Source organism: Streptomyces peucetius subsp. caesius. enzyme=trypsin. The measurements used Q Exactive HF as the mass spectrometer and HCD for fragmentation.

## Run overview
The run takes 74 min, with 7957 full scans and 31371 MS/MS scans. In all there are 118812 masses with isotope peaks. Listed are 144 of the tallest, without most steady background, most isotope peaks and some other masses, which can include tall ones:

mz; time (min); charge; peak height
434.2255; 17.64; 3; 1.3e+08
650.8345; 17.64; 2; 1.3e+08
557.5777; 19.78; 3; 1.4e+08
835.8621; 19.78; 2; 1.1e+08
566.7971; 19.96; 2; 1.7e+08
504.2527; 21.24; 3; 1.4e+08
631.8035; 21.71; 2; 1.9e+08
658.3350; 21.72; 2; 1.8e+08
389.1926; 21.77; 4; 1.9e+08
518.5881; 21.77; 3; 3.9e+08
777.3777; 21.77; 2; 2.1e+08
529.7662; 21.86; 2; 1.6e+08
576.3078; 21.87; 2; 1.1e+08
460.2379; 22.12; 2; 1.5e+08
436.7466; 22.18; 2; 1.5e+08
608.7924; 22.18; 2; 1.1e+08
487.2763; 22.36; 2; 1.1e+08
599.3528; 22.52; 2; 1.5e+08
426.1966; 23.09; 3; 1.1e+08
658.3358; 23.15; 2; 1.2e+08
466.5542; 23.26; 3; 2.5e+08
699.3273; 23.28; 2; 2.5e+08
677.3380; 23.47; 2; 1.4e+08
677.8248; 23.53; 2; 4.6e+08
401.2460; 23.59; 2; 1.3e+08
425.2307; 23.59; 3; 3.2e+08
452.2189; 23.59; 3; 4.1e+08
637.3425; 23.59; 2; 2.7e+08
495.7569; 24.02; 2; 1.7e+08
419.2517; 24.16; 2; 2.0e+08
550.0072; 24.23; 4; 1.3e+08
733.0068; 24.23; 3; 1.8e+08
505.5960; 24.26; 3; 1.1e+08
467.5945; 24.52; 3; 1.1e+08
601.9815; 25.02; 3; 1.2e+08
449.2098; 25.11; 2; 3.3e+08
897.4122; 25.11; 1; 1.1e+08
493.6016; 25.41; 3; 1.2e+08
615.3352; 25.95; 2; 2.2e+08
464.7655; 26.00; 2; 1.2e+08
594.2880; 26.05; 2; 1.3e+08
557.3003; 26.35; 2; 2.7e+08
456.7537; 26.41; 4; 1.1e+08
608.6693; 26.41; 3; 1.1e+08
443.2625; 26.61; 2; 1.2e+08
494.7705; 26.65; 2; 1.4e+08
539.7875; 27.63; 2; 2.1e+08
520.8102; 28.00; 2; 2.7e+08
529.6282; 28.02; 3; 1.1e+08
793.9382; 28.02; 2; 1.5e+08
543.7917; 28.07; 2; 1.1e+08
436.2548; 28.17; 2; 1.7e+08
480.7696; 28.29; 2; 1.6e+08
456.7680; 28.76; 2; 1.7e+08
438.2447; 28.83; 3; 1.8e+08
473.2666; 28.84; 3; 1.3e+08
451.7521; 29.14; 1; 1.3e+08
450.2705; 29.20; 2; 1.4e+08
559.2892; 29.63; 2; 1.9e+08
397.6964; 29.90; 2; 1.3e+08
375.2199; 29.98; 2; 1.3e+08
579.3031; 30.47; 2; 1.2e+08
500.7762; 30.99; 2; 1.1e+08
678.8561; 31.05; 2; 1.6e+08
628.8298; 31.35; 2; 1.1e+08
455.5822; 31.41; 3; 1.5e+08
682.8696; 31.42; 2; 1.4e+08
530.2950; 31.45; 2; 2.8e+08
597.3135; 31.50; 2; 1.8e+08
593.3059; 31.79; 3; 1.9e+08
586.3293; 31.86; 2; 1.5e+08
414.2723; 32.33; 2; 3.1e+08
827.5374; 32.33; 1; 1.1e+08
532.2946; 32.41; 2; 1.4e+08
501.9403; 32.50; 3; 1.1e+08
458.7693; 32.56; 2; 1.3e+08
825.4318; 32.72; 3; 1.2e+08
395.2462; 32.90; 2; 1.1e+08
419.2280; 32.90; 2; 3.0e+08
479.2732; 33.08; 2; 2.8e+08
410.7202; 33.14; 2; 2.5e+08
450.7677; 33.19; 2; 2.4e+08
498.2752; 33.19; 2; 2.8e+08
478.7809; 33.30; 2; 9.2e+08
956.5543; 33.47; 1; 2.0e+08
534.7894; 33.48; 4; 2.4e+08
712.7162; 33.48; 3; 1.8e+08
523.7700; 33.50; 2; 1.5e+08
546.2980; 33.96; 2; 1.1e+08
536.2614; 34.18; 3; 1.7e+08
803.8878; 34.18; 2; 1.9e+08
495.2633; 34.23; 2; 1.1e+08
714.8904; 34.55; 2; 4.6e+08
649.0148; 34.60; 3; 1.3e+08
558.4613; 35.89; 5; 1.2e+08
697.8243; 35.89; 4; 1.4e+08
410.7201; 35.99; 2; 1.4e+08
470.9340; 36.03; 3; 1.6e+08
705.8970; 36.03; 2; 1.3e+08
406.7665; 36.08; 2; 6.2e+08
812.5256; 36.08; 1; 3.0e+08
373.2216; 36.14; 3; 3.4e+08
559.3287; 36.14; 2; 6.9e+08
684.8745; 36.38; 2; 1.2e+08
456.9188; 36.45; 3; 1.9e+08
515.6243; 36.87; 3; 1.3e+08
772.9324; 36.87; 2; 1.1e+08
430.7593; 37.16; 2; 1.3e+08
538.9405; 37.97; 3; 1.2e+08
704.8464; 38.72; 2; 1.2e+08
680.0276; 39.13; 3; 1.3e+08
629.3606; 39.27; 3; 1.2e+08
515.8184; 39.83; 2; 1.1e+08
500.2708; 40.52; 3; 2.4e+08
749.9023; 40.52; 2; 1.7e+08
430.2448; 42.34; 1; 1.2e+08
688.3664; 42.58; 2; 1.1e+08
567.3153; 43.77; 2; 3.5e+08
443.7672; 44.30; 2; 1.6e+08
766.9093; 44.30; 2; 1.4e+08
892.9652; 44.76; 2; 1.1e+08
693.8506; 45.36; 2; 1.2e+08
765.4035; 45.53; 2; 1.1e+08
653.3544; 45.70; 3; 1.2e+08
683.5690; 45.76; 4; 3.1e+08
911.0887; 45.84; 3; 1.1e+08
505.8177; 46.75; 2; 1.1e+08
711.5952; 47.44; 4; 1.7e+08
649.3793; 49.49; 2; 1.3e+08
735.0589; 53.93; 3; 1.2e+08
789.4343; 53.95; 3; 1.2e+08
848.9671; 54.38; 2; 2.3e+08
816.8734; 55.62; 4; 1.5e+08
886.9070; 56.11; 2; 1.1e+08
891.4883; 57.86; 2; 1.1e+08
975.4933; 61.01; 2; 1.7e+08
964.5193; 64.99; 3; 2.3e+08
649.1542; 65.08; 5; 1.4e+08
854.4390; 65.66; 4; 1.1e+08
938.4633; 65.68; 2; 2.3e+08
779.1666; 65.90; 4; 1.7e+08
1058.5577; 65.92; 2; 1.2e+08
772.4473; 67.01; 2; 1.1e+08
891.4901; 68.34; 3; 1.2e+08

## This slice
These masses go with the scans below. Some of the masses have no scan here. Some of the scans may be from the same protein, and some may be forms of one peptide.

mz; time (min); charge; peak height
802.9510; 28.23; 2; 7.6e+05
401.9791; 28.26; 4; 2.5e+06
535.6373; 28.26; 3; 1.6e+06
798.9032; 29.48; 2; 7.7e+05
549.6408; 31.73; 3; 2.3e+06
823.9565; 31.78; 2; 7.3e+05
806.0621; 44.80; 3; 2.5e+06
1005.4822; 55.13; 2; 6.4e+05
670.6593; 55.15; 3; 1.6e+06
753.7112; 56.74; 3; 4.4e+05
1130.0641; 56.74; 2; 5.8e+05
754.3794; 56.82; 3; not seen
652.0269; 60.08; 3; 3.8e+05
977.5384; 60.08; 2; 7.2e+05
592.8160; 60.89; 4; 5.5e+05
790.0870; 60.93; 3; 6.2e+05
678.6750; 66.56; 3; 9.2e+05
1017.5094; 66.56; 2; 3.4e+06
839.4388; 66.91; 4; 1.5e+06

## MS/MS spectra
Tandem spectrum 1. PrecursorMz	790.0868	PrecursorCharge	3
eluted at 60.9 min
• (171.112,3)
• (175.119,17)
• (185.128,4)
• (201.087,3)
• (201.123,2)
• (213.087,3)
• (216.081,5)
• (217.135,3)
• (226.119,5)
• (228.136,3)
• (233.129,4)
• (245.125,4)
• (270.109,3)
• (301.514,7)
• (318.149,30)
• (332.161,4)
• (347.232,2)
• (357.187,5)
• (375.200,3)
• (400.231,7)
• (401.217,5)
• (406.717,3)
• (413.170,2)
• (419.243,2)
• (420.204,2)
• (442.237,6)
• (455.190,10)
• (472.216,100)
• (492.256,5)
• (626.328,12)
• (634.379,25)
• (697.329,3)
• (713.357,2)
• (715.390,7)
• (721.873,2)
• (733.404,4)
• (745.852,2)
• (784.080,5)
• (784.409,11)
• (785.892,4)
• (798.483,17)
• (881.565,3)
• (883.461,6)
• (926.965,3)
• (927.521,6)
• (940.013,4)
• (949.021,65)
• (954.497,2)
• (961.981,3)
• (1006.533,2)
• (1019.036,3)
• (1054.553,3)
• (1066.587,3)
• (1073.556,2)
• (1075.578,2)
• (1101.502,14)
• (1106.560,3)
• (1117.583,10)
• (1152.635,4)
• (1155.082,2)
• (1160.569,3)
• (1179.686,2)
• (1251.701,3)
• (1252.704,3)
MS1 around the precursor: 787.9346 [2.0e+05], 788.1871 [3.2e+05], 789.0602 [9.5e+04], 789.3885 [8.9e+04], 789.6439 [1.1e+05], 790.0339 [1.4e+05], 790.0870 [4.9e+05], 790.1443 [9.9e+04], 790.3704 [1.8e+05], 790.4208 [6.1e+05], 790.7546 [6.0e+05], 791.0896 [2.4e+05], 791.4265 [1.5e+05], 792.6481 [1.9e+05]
Marked peaks: 175.119 = y1; 798.483 = y8; 927.521 = y9; 634.379 = y12++; 949.021 = y18++; 1006.533 = y19++; 1106.560 = y21++; 357.187 = b3; 472.216 = b4; 697.329 = b6; 420.204 = b8++; 1101.502 = b10; 785.892 = b14++; 961.981 = b18++; 245.125 = y2-NH3; 1066.587 = y10-NH3; 1179.686 = y11-NH3; 940.013 = y18-H2O++; 455.190 = b4-NH3; 784.080 = precursor-H2O+++; 784.409 = precursor-NH3+++; 185.128 = int. AL; 201.087 = int. AE; 213.087 = int. DP; 226.119 = int. PQ; 413.170 = int. AEDP
Possible sequences:
#1 RAEDPQAAFDALREPLAALASR	strong, 90%

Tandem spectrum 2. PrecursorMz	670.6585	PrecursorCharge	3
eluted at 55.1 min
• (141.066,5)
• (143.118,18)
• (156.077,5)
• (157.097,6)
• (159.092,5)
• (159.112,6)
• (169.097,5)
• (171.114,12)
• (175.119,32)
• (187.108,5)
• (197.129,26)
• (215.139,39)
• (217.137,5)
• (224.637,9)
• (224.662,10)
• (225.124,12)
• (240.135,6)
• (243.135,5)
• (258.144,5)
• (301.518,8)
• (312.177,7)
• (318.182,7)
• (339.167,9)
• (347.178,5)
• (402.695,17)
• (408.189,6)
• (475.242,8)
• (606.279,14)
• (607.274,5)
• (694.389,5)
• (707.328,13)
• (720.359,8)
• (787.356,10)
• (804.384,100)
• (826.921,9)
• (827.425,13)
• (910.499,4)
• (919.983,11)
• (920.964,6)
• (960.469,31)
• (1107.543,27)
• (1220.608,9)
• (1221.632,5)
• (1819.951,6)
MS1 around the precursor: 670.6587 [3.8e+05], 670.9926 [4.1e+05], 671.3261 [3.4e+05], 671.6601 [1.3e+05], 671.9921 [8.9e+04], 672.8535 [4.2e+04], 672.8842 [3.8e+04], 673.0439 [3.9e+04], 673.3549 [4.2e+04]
Marked peaks: 175.119 = y1; 312.177 = y2; 475.242 = y3; 606.279 = y4; 707.328 = y5; 804.384 = y6; 402.695 = y6++; 960.469 = y8; 1107.543 = y9; 1220.608 = y10; 243.135 = b2; 787.356 = y6-NH3; 225.124 = b2-H2O; 339.167 = b3-H2O; 215.139 = a2; 157.097 = int. GV; 197.129 = int. VP; 318.182 = int. LFG
Possible sequences:
#1 ELNSGGTMLFGVPTMYHR	very strong, 99%

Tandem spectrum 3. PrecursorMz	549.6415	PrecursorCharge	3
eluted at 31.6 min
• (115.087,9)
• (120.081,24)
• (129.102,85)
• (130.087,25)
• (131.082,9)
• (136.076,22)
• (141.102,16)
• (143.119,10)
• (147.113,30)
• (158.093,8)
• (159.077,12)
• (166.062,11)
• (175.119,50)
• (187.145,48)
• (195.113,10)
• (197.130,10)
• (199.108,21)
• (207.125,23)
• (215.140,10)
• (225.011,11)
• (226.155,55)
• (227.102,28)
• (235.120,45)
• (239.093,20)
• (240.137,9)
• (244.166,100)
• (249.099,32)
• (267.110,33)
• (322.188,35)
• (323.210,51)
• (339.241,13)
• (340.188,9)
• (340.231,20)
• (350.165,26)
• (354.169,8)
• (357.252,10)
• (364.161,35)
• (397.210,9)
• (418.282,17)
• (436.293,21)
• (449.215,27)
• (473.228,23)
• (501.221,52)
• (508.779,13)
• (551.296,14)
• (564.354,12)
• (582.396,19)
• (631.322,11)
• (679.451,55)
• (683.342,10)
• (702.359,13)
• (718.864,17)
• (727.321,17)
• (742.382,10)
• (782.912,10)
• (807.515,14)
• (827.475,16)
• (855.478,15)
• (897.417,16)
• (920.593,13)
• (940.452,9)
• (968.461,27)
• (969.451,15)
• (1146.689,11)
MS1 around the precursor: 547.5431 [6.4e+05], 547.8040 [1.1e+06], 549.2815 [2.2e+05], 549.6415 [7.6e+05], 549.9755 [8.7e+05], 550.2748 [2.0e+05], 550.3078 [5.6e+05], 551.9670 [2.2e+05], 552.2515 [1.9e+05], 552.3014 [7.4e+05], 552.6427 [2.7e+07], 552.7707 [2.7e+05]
Marked peaks: 147.113 = y1; 244.166 = y2; 357.252 = y3; 582.396 = y5; 679.451 = y6; 340.231 = y6++; 807.515 = y8; 920.593 = y9; 1146.689 = y11; 267.110 = b2; 364.161 = b3; 501.221 = b4; 727.321 = b6; 897.417 = b8; 449.215 = b8++; 968.461 = b9; 129.102 = y1-H2O; 130.087 = y1-NH3; 226.155 = y2-H2O; 339.241 = y3-H2O; 249.099 = b2-H2O; 742.382 = b14-NH3++; 473.228 = a4; 323.210 = int. PPK; 340.188 = int. PEL; 397.210 = int. PELG; 436.293 = int. PPKL; 631.322 = int. PHPELG
Possible sequences:
#1 [Acetyl]-SHPHPELGAPPKLPK	very strong, 99%

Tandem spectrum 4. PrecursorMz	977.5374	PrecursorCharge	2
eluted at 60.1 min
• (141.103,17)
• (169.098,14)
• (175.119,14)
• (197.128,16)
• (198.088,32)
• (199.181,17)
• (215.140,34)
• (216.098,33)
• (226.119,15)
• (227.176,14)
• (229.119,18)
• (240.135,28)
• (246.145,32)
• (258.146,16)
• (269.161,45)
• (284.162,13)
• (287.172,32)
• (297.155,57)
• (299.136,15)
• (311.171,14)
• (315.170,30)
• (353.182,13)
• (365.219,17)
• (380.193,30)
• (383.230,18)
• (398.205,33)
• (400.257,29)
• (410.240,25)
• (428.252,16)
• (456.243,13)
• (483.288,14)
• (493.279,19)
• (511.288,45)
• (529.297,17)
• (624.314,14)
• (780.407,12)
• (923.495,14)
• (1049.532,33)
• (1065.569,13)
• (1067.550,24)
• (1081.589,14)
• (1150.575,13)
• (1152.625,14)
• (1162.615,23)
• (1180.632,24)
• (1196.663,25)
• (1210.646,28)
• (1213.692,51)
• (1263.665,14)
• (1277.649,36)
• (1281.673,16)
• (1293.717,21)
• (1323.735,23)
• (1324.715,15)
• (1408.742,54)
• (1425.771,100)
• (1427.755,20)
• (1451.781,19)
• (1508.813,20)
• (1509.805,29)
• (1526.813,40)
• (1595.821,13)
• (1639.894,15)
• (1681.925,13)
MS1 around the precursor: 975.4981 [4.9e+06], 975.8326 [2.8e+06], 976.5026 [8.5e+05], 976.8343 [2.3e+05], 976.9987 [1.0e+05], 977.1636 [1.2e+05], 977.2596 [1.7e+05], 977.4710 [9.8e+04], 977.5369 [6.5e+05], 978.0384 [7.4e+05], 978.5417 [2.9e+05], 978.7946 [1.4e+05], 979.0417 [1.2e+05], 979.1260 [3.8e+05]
Marked peaks: 246.145 = y2; 1213.692 = y11; 1425.771 = y13; 1526.813 = y14; 1639.894 = y15; 216.098 = b3; 315.170 = b4; 428.252 = b5; 529.297 = b6; 1081.589 = b11; 1210.646 = b12; 1323.735 = b13; 1451.781 = b14; 1508.813 = b15; 1595.821 = b16; 229.119 = y2-NH3; 1196.663 = y11-NH3; 1408.742 = y13-NH3; 1509.805 = y14-NH3; 198.088 = b3-H2O; 297.155 = b4-H2O; 410.240 = b5-H2O; 511.288 = b6-H2O; 287.172 = a4; 400.257 = a5; 197.128 = int. LT-H2O; 199.181 = int. LL-CO; 215.140 = int. LT; 227.176 = int. LL; 240.135 = int. GSL-H2O; 258.146 = int. GSL
Possible sequences:
#1 AGSVLTPDLRAELQGSLLN	very strong, 99%

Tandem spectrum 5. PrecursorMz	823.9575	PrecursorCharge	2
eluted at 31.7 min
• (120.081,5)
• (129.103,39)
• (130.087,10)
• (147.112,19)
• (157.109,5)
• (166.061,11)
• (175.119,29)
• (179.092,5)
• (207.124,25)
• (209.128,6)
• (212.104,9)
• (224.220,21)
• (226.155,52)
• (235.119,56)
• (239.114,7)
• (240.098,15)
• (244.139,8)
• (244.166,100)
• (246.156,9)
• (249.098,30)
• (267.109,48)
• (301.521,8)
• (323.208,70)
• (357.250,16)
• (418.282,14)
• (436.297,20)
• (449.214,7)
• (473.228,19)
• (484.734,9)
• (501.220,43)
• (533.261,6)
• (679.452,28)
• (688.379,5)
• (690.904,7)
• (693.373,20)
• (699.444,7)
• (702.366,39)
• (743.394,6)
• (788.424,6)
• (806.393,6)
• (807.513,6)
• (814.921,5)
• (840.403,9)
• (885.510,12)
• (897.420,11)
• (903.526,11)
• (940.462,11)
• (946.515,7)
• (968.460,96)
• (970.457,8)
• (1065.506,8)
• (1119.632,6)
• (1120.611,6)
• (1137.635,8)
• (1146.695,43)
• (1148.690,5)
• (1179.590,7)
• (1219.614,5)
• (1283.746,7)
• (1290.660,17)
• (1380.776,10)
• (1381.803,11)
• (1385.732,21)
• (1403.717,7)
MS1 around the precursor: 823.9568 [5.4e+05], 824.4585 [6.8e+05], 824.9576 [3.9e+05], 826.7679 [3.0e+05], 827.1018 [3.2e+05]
Same neutral mass as scan 3, at another charge and at about the same time. Shared peaks include that scan's b8++, b9, y1, y2, y3, y6, y8 and y11.
Marked peaks: 147.112 = y1; 244.166 = y2; 357.250 = y3; 679.452 = y6; 807.513 = y8; 1146.695 = y11; 1283.746 = y12; 690.904 = y13++; 267.109 = b2; 501.220 = b4; 840.403 = b7; 897.420 = b8; 449.214 = b8++; 968.460 = b9; 484.734 = b9++; 1065.506 = b10; 533.261 = b10++; 1290.660 = b12; 702.366 = b13++; 129.103 = y1-H2O; 130.087 = y1-NH3; 226.155 = y2-H2O; 249.098 = b2-H2O; 1385.732 = b13-H2O; 693.373 = b13-H2O++; 239.114 = a2; 473.228 = a4; 940.462 = a9; 207.124 = int. HP-CO; 235.119 = int. HP; 323.208 = int. PPK
Possible sequences:
#1 [Acetyl]-SHPHPELGAPPKLPK	very strong, 99%

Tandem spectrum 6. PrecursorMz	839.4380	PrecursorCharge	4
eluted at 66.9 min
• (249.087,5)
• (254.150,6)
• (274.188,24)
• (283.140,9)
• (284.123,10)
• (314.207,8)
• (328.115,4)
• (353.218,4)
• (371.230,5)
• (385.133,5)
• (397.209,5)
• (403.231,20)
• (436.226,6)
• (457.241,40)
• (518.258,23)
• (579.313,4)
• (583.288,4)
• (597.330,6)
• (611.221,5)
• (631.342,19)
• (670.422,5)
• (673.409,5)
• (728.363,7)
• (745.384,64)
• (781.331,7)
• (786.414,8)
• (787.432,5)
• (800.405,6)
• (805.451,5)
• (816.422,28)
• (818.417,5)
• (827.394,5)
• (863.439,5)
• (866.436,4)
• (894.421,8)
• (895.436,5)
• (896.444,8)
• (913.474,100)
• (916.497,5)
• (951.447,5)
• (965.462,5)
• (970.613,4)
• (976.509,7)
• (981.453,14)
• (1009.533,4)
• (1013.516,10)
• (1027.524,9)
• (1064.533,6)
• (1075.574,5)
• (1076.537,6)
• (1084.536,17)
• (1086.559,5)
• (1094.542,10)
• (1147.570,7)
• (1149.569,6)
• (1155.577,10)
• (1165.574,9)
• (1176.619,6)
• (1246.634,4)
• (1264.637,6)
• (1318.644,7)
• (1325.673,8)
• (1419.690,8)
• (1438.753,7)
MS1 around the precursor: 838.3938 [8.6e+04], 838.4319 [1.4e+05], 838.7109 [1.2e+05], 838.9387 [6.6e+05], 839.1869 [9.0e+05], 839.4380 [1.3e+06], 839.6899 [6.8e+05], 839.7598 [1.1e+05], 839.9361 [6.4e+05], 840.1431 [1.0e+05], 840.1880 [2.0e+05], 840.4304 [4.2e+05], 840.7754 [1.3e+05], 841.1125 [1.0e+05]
Marked peaks: 597.330 = y5; 1325.673 = y13; 1438.753 = y14; 1064.533 = y21++; 800.405 = b8; 436.226 = b9++; 1013.516 = b11; 371.230 = y3-H2O
Possible sequences:
#1 ARGLAMAEAAAITETGMSAILGGEADTVVAHLEK	weak, 60%

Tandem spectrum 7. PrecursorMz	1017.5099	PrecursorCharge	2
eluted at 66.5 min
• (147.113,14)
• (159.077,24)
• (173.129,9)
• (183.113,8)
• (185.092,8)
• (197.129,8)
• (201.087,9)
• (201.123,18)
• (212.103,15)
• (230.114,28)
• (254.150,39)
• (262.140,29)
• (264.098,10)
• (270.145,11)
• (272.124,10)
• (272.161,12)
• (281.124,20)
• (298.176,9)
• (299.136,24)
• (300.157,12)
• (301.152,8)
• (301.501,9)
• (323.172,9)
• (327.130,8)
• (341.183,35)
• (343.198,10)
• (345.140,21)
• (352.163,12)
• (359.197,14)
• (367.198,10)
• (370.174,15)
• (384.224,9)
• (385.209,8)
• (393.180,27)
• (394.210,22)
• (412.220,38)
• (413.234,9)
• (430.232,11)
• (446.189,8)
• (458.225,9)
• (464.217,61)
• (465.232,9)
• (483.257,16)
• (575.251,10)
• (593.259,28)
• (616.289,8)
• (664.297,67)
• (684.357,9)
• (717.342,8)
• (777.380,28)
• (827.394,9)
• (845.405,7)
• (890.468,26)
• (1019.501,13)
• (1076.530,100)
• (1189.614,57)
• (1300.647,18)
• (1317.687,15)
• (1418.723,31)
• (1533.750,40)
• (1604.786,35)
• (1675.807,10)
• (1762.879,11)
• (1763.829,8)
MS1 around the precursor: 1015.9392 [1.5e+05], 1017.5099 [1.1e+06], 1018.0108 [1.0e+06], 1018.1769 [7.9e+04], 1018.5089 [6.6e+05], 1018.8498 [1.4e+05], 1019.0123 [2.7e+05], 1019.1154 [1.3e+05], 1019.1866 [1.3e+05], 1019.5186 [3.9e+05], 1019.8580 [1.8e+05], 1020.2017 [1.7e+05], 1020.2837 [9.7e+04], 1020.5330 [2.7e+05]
Marked peaks: 147.113 = y1; 262.140 = y2; 393.180 = y3; 464.217 = y4; 593.259 = y5; 664.297 = y6; 777.380 = y7; 890.468 = y8; 1019.501 = y9; 1076.530 = y10; 1189.614 = y11; 1317.687 = y12; 1418.723 = y13; 1533.750 = y14; 1604.786 = y15; 1675.807 = y16; 159.077 = b2; 272.161 = b3; 359.197 = b4; 430.232 = b5; 616.289 = b7; 717.342 = b8; 845.405 = b9; 575.251 = y5-H2O; 1300.647 = y12-NH3; 254.150 = b3-H2O; 341.183 = b4-H2O; 412.220 = b5-H2O; 483.257 = b6-H2O; 827.394 = b9-H2O; 173.129 = int. SI-CO; 183.113 = int. SI-H2O; 201.087 = int. AE; 201.123 = int. SI; 212.103 = int. TQ-H2O; 230.114 = int. TQ; 272.124 = int. AEA; 300.157 = int. IGE; 327.130 = int. DTQ-H2O; 343.198 = int. TQI; 345.140 = int. DTQ; 385.209 = int. IAEA; 458.225 = int. DTQI
Possible sequences:
#1 ASISAADTQIGELIAEAMDK	very strong, 99%

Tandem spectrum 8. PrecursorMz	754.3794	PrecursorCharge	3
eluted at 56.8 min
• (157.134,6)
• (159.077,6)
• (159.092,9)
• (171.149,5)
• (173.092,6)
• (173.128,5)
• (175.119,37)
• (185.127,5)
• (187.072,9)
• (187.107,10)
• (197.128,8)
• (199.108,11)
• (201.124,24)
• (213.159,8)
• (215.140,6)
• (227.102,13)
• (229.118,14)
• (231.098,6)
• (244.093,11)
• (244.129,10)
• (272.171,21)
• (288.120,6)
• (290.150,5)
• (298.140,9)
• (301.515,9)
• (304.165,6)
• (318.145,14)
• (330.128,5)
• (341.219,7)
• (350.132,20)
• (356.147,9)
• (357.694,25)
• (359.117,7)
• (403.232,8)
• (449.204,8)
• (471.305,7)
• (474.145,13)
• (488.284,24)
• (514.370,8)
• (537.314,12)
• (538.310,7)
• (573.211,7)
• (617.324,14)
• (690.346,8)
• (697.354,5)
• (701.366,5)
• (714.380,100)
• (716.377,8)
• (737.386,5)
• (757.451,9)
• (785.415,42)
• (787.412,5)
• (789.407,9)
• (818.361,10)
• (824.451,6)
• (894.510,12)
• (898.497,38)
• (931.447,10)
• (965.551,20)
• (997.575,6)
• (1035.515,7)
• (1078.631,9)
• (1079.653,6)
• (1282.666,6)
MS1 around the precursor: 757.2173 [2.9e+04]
Marked peaks: 175.119 = y1; 304.165 = y2; 488.284 = y4; 617.324 = y5; 714.380 = y6; 357.694 = y6++; 785.415 = y7; 898.497 = y8; 997.575 = y9; 187.072 = b2; 350.132 = b3; 449.204 = b4; 690.346 = b6; 789.407 = b7; 697.354 = y6-NH3; 159.077 = a2; 157.134 = int. LA-CO; 185.127 = int. LA; 199.108 = int. PE-CO; 213.159 = int. LV; 227.102 = int. PE; 244.093 = int. DQ; 298.140 = int. APE; 330.128 = int. DDV; 341.219 = int. VQL; 359.117 = int. DQD; 474.145 = int. DQDD
Possible sequences:
#1 GEYVQLVDQDDVLAPEALER at M+2	very strong, 99%

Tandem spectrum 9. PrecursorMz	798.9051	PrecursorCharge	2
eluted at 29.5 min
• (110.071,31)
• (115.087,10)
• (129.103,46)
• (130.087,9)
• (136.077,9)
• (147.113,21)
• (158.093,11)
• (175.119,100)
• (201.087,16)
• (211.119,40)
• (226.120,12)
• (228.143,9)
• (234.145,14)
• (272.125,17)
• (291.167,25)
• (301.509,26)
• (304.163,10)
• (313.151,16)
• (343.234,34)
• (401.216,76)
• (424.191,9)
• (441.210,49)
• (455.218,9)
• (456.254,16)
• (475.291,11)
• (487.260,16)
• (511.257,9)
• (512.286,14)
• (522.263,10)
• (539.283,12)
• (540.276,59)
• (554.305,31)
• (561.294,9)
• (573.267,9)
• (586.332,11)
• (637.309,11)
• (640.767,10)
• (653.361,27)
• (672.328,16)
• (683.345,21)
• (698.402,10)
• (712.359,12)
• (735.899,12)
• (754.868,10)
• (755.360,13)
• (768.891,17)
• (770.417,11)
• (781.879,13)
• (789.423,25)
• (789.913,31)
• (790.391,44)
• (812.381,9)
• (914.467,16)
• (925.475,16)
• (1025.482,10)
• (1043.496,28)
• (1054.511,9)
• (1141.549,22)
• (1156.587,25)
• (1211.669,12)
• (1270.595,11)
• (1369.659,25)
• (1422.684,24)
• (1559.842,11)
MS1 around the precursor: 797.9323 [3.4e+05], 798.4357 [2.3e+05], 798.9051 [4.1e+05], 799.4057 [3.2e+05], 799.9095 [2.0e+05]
Marked peaks: 175.119 = y1; 304.163 = y2; 554.305 = y4; 683.345 = y5; 812.381 = y6; 925.475 = y7; 1054.511 = y8; 1141.549 = y9; 1270.595 = y10; 1369.659 = y11; 228.143 = b2; 456.254 = b4; 672.328 = b6; 914.467 = b8; 1043.496 = b9; 522.263 = b9++; 1156.587 = b10; 1422.684 = b12; 158.093 = y1-NH3; 424.191 = y3-NH3; 754.868 = y12-NH3++; 211.119 = b2-NH3; 1025.482 = b9-H2O; 789.913 = precursor-H2O++; 790.391 = precursor-NH3++; 110.071 = H immonium
Possible sequences:
#1 ARVESEIEELHER	very strong, 99%

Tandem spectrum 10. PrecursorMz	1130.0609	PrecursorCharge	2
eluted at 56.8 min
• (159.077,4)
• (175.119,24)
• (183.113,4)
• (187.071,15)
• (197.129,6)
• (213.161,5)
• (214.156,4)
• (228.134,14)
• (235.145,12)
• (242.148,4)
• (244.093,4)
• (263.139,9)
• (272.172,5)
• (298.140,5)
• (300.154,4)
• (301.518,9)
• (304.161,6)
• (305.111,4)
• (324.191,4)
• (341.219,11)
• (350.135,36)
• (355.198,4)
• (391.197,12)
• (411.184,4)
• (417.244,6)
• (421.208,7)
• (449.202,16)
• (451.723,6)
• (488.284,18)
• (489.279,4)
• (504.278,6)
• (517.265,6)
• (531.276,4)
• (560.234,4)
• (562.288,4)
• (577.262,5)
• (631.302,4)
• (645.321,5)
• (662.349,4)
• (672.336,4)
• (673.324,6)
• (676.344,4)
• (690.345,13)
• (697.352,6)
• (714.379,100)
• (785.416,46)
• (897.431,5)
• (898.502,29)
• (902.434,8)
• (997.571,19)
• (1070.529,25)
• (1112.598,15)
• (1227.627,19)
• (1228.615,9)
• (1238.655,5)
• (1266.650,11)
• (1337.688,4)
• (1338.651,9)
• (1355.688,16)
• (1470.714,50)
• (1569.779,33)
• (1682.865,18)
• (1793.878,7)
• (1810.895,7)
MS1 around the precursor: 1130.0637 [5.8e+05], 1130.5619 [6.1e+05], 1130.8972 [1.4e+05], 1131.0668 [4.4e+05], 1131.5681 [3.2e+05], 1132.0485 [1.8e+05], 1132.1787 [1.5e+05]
Marked peaks: 175.119 = y1; 304.161 = y2; 417.244 = y3; 488.284 = y4; 714.379 = y6; 785.416 = y7; 898.502 = y8; 997.571 = y9; 1112.598 = y10; 1227.627 = y11; 1355.688 = y12; 1470.714 = y13; 1569.779 = y14; 1682.865 = y15; 187.071 = b2; 350.135 = b3; 449.202 = b4; 577.262 = b5; 690.345 = b6; 697.352 = y6-NH3; 1338.651 = y12-NH3; 1793.878 = y16-NH3; 560.234 = b5-NH3; 672.336 = b6-H2O; 673.324 = b6-NH3; 159.077 = a2; 421.208 = a4; 662.349 = a6; 213.161 = int. LV; 214.156 = int. QL-CO; 228.134 = int. VQ; 235.145 = int. YV-CO; 242.148 = int. QL; 244.093 = int. DQ; 263.139 = int. YV; 298.140 = int. APE; 341.219 = int. VQL; 391.197 = int. YVQ; 504.278 = int. YVQL
Possible sequences:
#1 GEYVQLVDQDDVLAPEALER	very strong, 99%

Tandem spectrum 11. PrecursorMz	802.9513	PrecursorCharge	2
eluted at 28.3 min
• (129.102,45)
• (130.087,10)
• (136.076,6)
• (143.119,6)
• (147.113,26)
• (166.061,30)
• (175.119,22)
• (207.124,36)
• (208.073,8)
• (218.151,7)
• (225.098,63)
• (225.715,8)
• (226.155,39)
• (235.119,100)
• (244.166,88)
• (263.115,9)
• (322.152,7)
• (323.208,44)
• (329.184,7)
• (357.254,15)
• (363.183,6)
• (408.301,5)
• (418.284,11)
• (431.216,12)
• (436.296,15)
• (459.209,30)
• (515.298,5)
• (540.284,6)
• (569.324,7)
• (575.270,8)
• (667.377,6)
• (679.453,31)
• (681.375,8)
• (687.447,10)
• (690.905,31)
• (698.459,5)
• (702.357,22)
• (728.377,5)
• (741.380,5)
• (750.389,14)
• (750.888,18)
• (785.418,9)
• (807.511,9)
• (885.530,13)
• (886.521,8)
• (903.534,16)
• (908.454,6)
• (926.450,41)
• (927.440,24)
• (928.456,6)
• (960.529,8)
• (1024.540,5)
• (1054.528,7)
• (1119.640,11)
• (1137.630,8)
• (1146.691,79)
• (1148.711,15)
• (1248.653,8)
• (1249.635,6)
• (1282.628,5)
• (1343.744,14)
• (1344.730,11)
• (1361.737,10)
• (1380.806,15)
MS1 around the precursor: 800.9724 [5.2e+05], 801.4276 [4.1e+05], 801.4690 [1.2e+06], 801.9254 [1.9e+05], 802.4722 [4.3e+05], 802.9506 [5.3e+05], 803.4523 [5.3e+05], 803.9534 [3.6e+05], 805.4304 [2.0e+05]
Against scan 5, this peptide measures about 42.01 Da lighter. Shared peaks include scan 5's y1, y2, y3, y6, y8, y11 and y13++. Shifted by that mass, divided by the ion's charge: scan 5's b2 to 225.098, b4 to 459.209, b9 to 926.450, b12 to 1248.653, b13++ to 681.375.
Marked peaks: 147.113 = y1; 244.166 = y2; 357.254 = y3; 679.453 = y6; 807.511 = y8; 1146.691 = y11; 1380.806 = y13; 690.905 = y13++; 225.098 = b2; 322.152 = b3; 459.209 = b4; 926.450 = b9; 1248.653 = b12; 1361.737 = b13; 681.375 = b13++; 129.102 = y1-H2O; 130.087 = y1-NH3; 226.155 = y2-H2O; 431.216 = a4; 207.124 = int. HP-CO; 235.119 = int. HP; 323.208 = int. PPK; 436.296 = int. PPKL
Possible sequences:
#1 SHPHPELGAPPKLPK	very strong, 99%

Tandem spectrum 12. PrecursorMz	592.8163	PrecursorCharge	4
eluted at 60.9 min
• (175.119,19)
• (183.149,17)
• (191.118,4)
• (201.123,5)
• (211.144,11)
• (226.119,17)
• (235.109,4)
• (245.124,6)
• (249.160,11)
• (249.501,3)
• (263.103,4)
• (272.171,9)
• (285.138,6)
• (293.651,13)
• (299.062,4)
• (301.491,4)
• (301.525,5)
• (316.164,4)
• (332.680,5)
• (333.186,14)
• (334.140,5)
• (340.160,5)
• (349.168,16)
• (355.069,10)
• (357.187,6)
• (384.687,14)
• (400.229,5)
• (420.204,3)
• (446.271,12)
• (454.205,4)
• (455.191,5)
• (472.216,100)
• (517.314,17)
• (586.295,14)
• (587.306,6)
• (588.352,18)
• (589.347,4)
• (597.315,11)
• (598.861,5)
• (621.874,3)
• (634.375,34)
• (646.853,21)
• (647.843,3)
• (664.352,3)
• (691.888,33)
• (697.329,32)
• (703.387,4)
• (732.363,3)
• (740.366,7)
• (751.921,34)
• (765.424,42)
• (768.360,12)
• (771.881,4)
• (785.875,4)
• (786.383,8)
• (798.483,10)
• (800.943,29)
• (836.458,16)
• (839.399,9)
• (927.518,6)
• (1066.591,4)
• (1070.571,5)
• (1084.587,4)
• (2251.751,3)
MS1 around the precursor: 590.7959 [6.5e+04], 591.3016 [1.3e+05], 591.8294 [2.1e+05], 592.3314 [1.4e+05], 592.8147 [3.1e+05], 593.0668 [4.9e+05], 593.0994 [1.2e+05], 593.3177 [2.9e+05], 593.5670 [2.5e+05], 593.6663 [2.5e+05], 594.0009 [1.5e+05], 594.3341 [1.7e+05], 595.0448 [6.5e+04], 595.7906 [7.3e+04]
The same neutral mass as scan 1, at another charge and at about the same time. Recurring here: scan 1's b4, b6, b8++, b14++, y1, y8, y9 and y12++.
Marked peaks: 175.119 = y1; 333.186 = y3; 446.271 = y4; 517.314 = y5; 588.352 = y6; 798.483 = y8; 927.518 = y9; 598.861 = y11++; 634.375 = y12++; 691.888 = y13++; 765.424 = y14++; 800.943 = y15++; 836.458 = y16++; 357.187 = b3; 472.216 = b4; 285.138 = b5++; 697.329 = b6; 349.168 = b6++; 768.360 = b7; 384.687 = b7++; 839.399 = b8; 420.204 = b8++; 785.875 = b14++; 245.124 = y2-NH3; 316.164 = y3-NH3; 1066.591 = y10-NH3; 340.160 = b3-NH3; 454.205 = b4-H2O; 455.191 = b4-NH3; 740.366 = a7; 183.149 = int. PL-CO; 211.144 = int. PL; 226.119 = int. PQ; 235.109 = int. FD-CO; 263.103 = int. FD; 334.140 = int. AFD
Possible sequences:
#1 RAEDPQAAFDALREPLAALASR	very strong, 99%

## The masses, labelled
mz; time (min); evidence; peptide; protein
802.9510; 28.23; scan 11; SHPHPELGAPPKLPK; -
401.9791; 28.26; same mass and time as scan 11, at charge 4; SHPHPELGAPPKLPK; -
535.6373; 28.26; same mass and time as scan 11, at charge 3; SHPHPELGAPPKLPK; -
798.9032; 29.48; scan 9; ARVESEIEELHER; -
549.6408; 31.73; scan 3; [Acetyl]-SHPHPELGAPPKLPK; -
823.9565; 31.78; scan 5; [Acetyl]-SHPHPELGAPPKLPK; -
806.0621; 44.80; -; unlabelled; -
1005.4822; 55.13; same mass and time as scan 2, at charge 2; ELNSGGTMLFGVPTMYHR; -
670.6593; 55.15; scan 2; ELNSGGTMLFGVPTMYHR; -
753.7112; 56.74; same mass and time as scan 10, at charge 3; GEYVQLVDQDDVLAPEALER; -
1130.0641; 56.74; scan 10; GEYVQLVDQDDVLAPEALER; -
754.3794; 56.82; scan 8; GEYVQLVDQDDVLAPEALER at M+2; -
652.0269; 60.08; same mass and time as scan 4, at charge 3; AGSVLTPDLRAELQGSLLN; Roadblock/LC7 domain-containing protein (A0ABY6IIF8)
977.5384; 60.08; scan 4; AGSVLTPDLRAELQGSLLN; Roadblock/LC7 domain-containing protein (A0ABY6IIF8)
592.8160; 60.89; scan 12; RAEDPQAAFDALREPLAALASR; -
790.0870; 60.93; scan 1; RAEDPQAAFDALREPLAALASR; -
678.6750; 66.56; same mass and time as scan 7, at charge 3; ASISAADTQIGELIAEAMDK; -
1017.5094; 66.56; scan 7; ASISAADTQIGELIAEAMDK; -
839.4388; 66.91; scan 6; ARGLAMAEAAAITETGMSAILGGEADTVVAHLEK (uncertain); -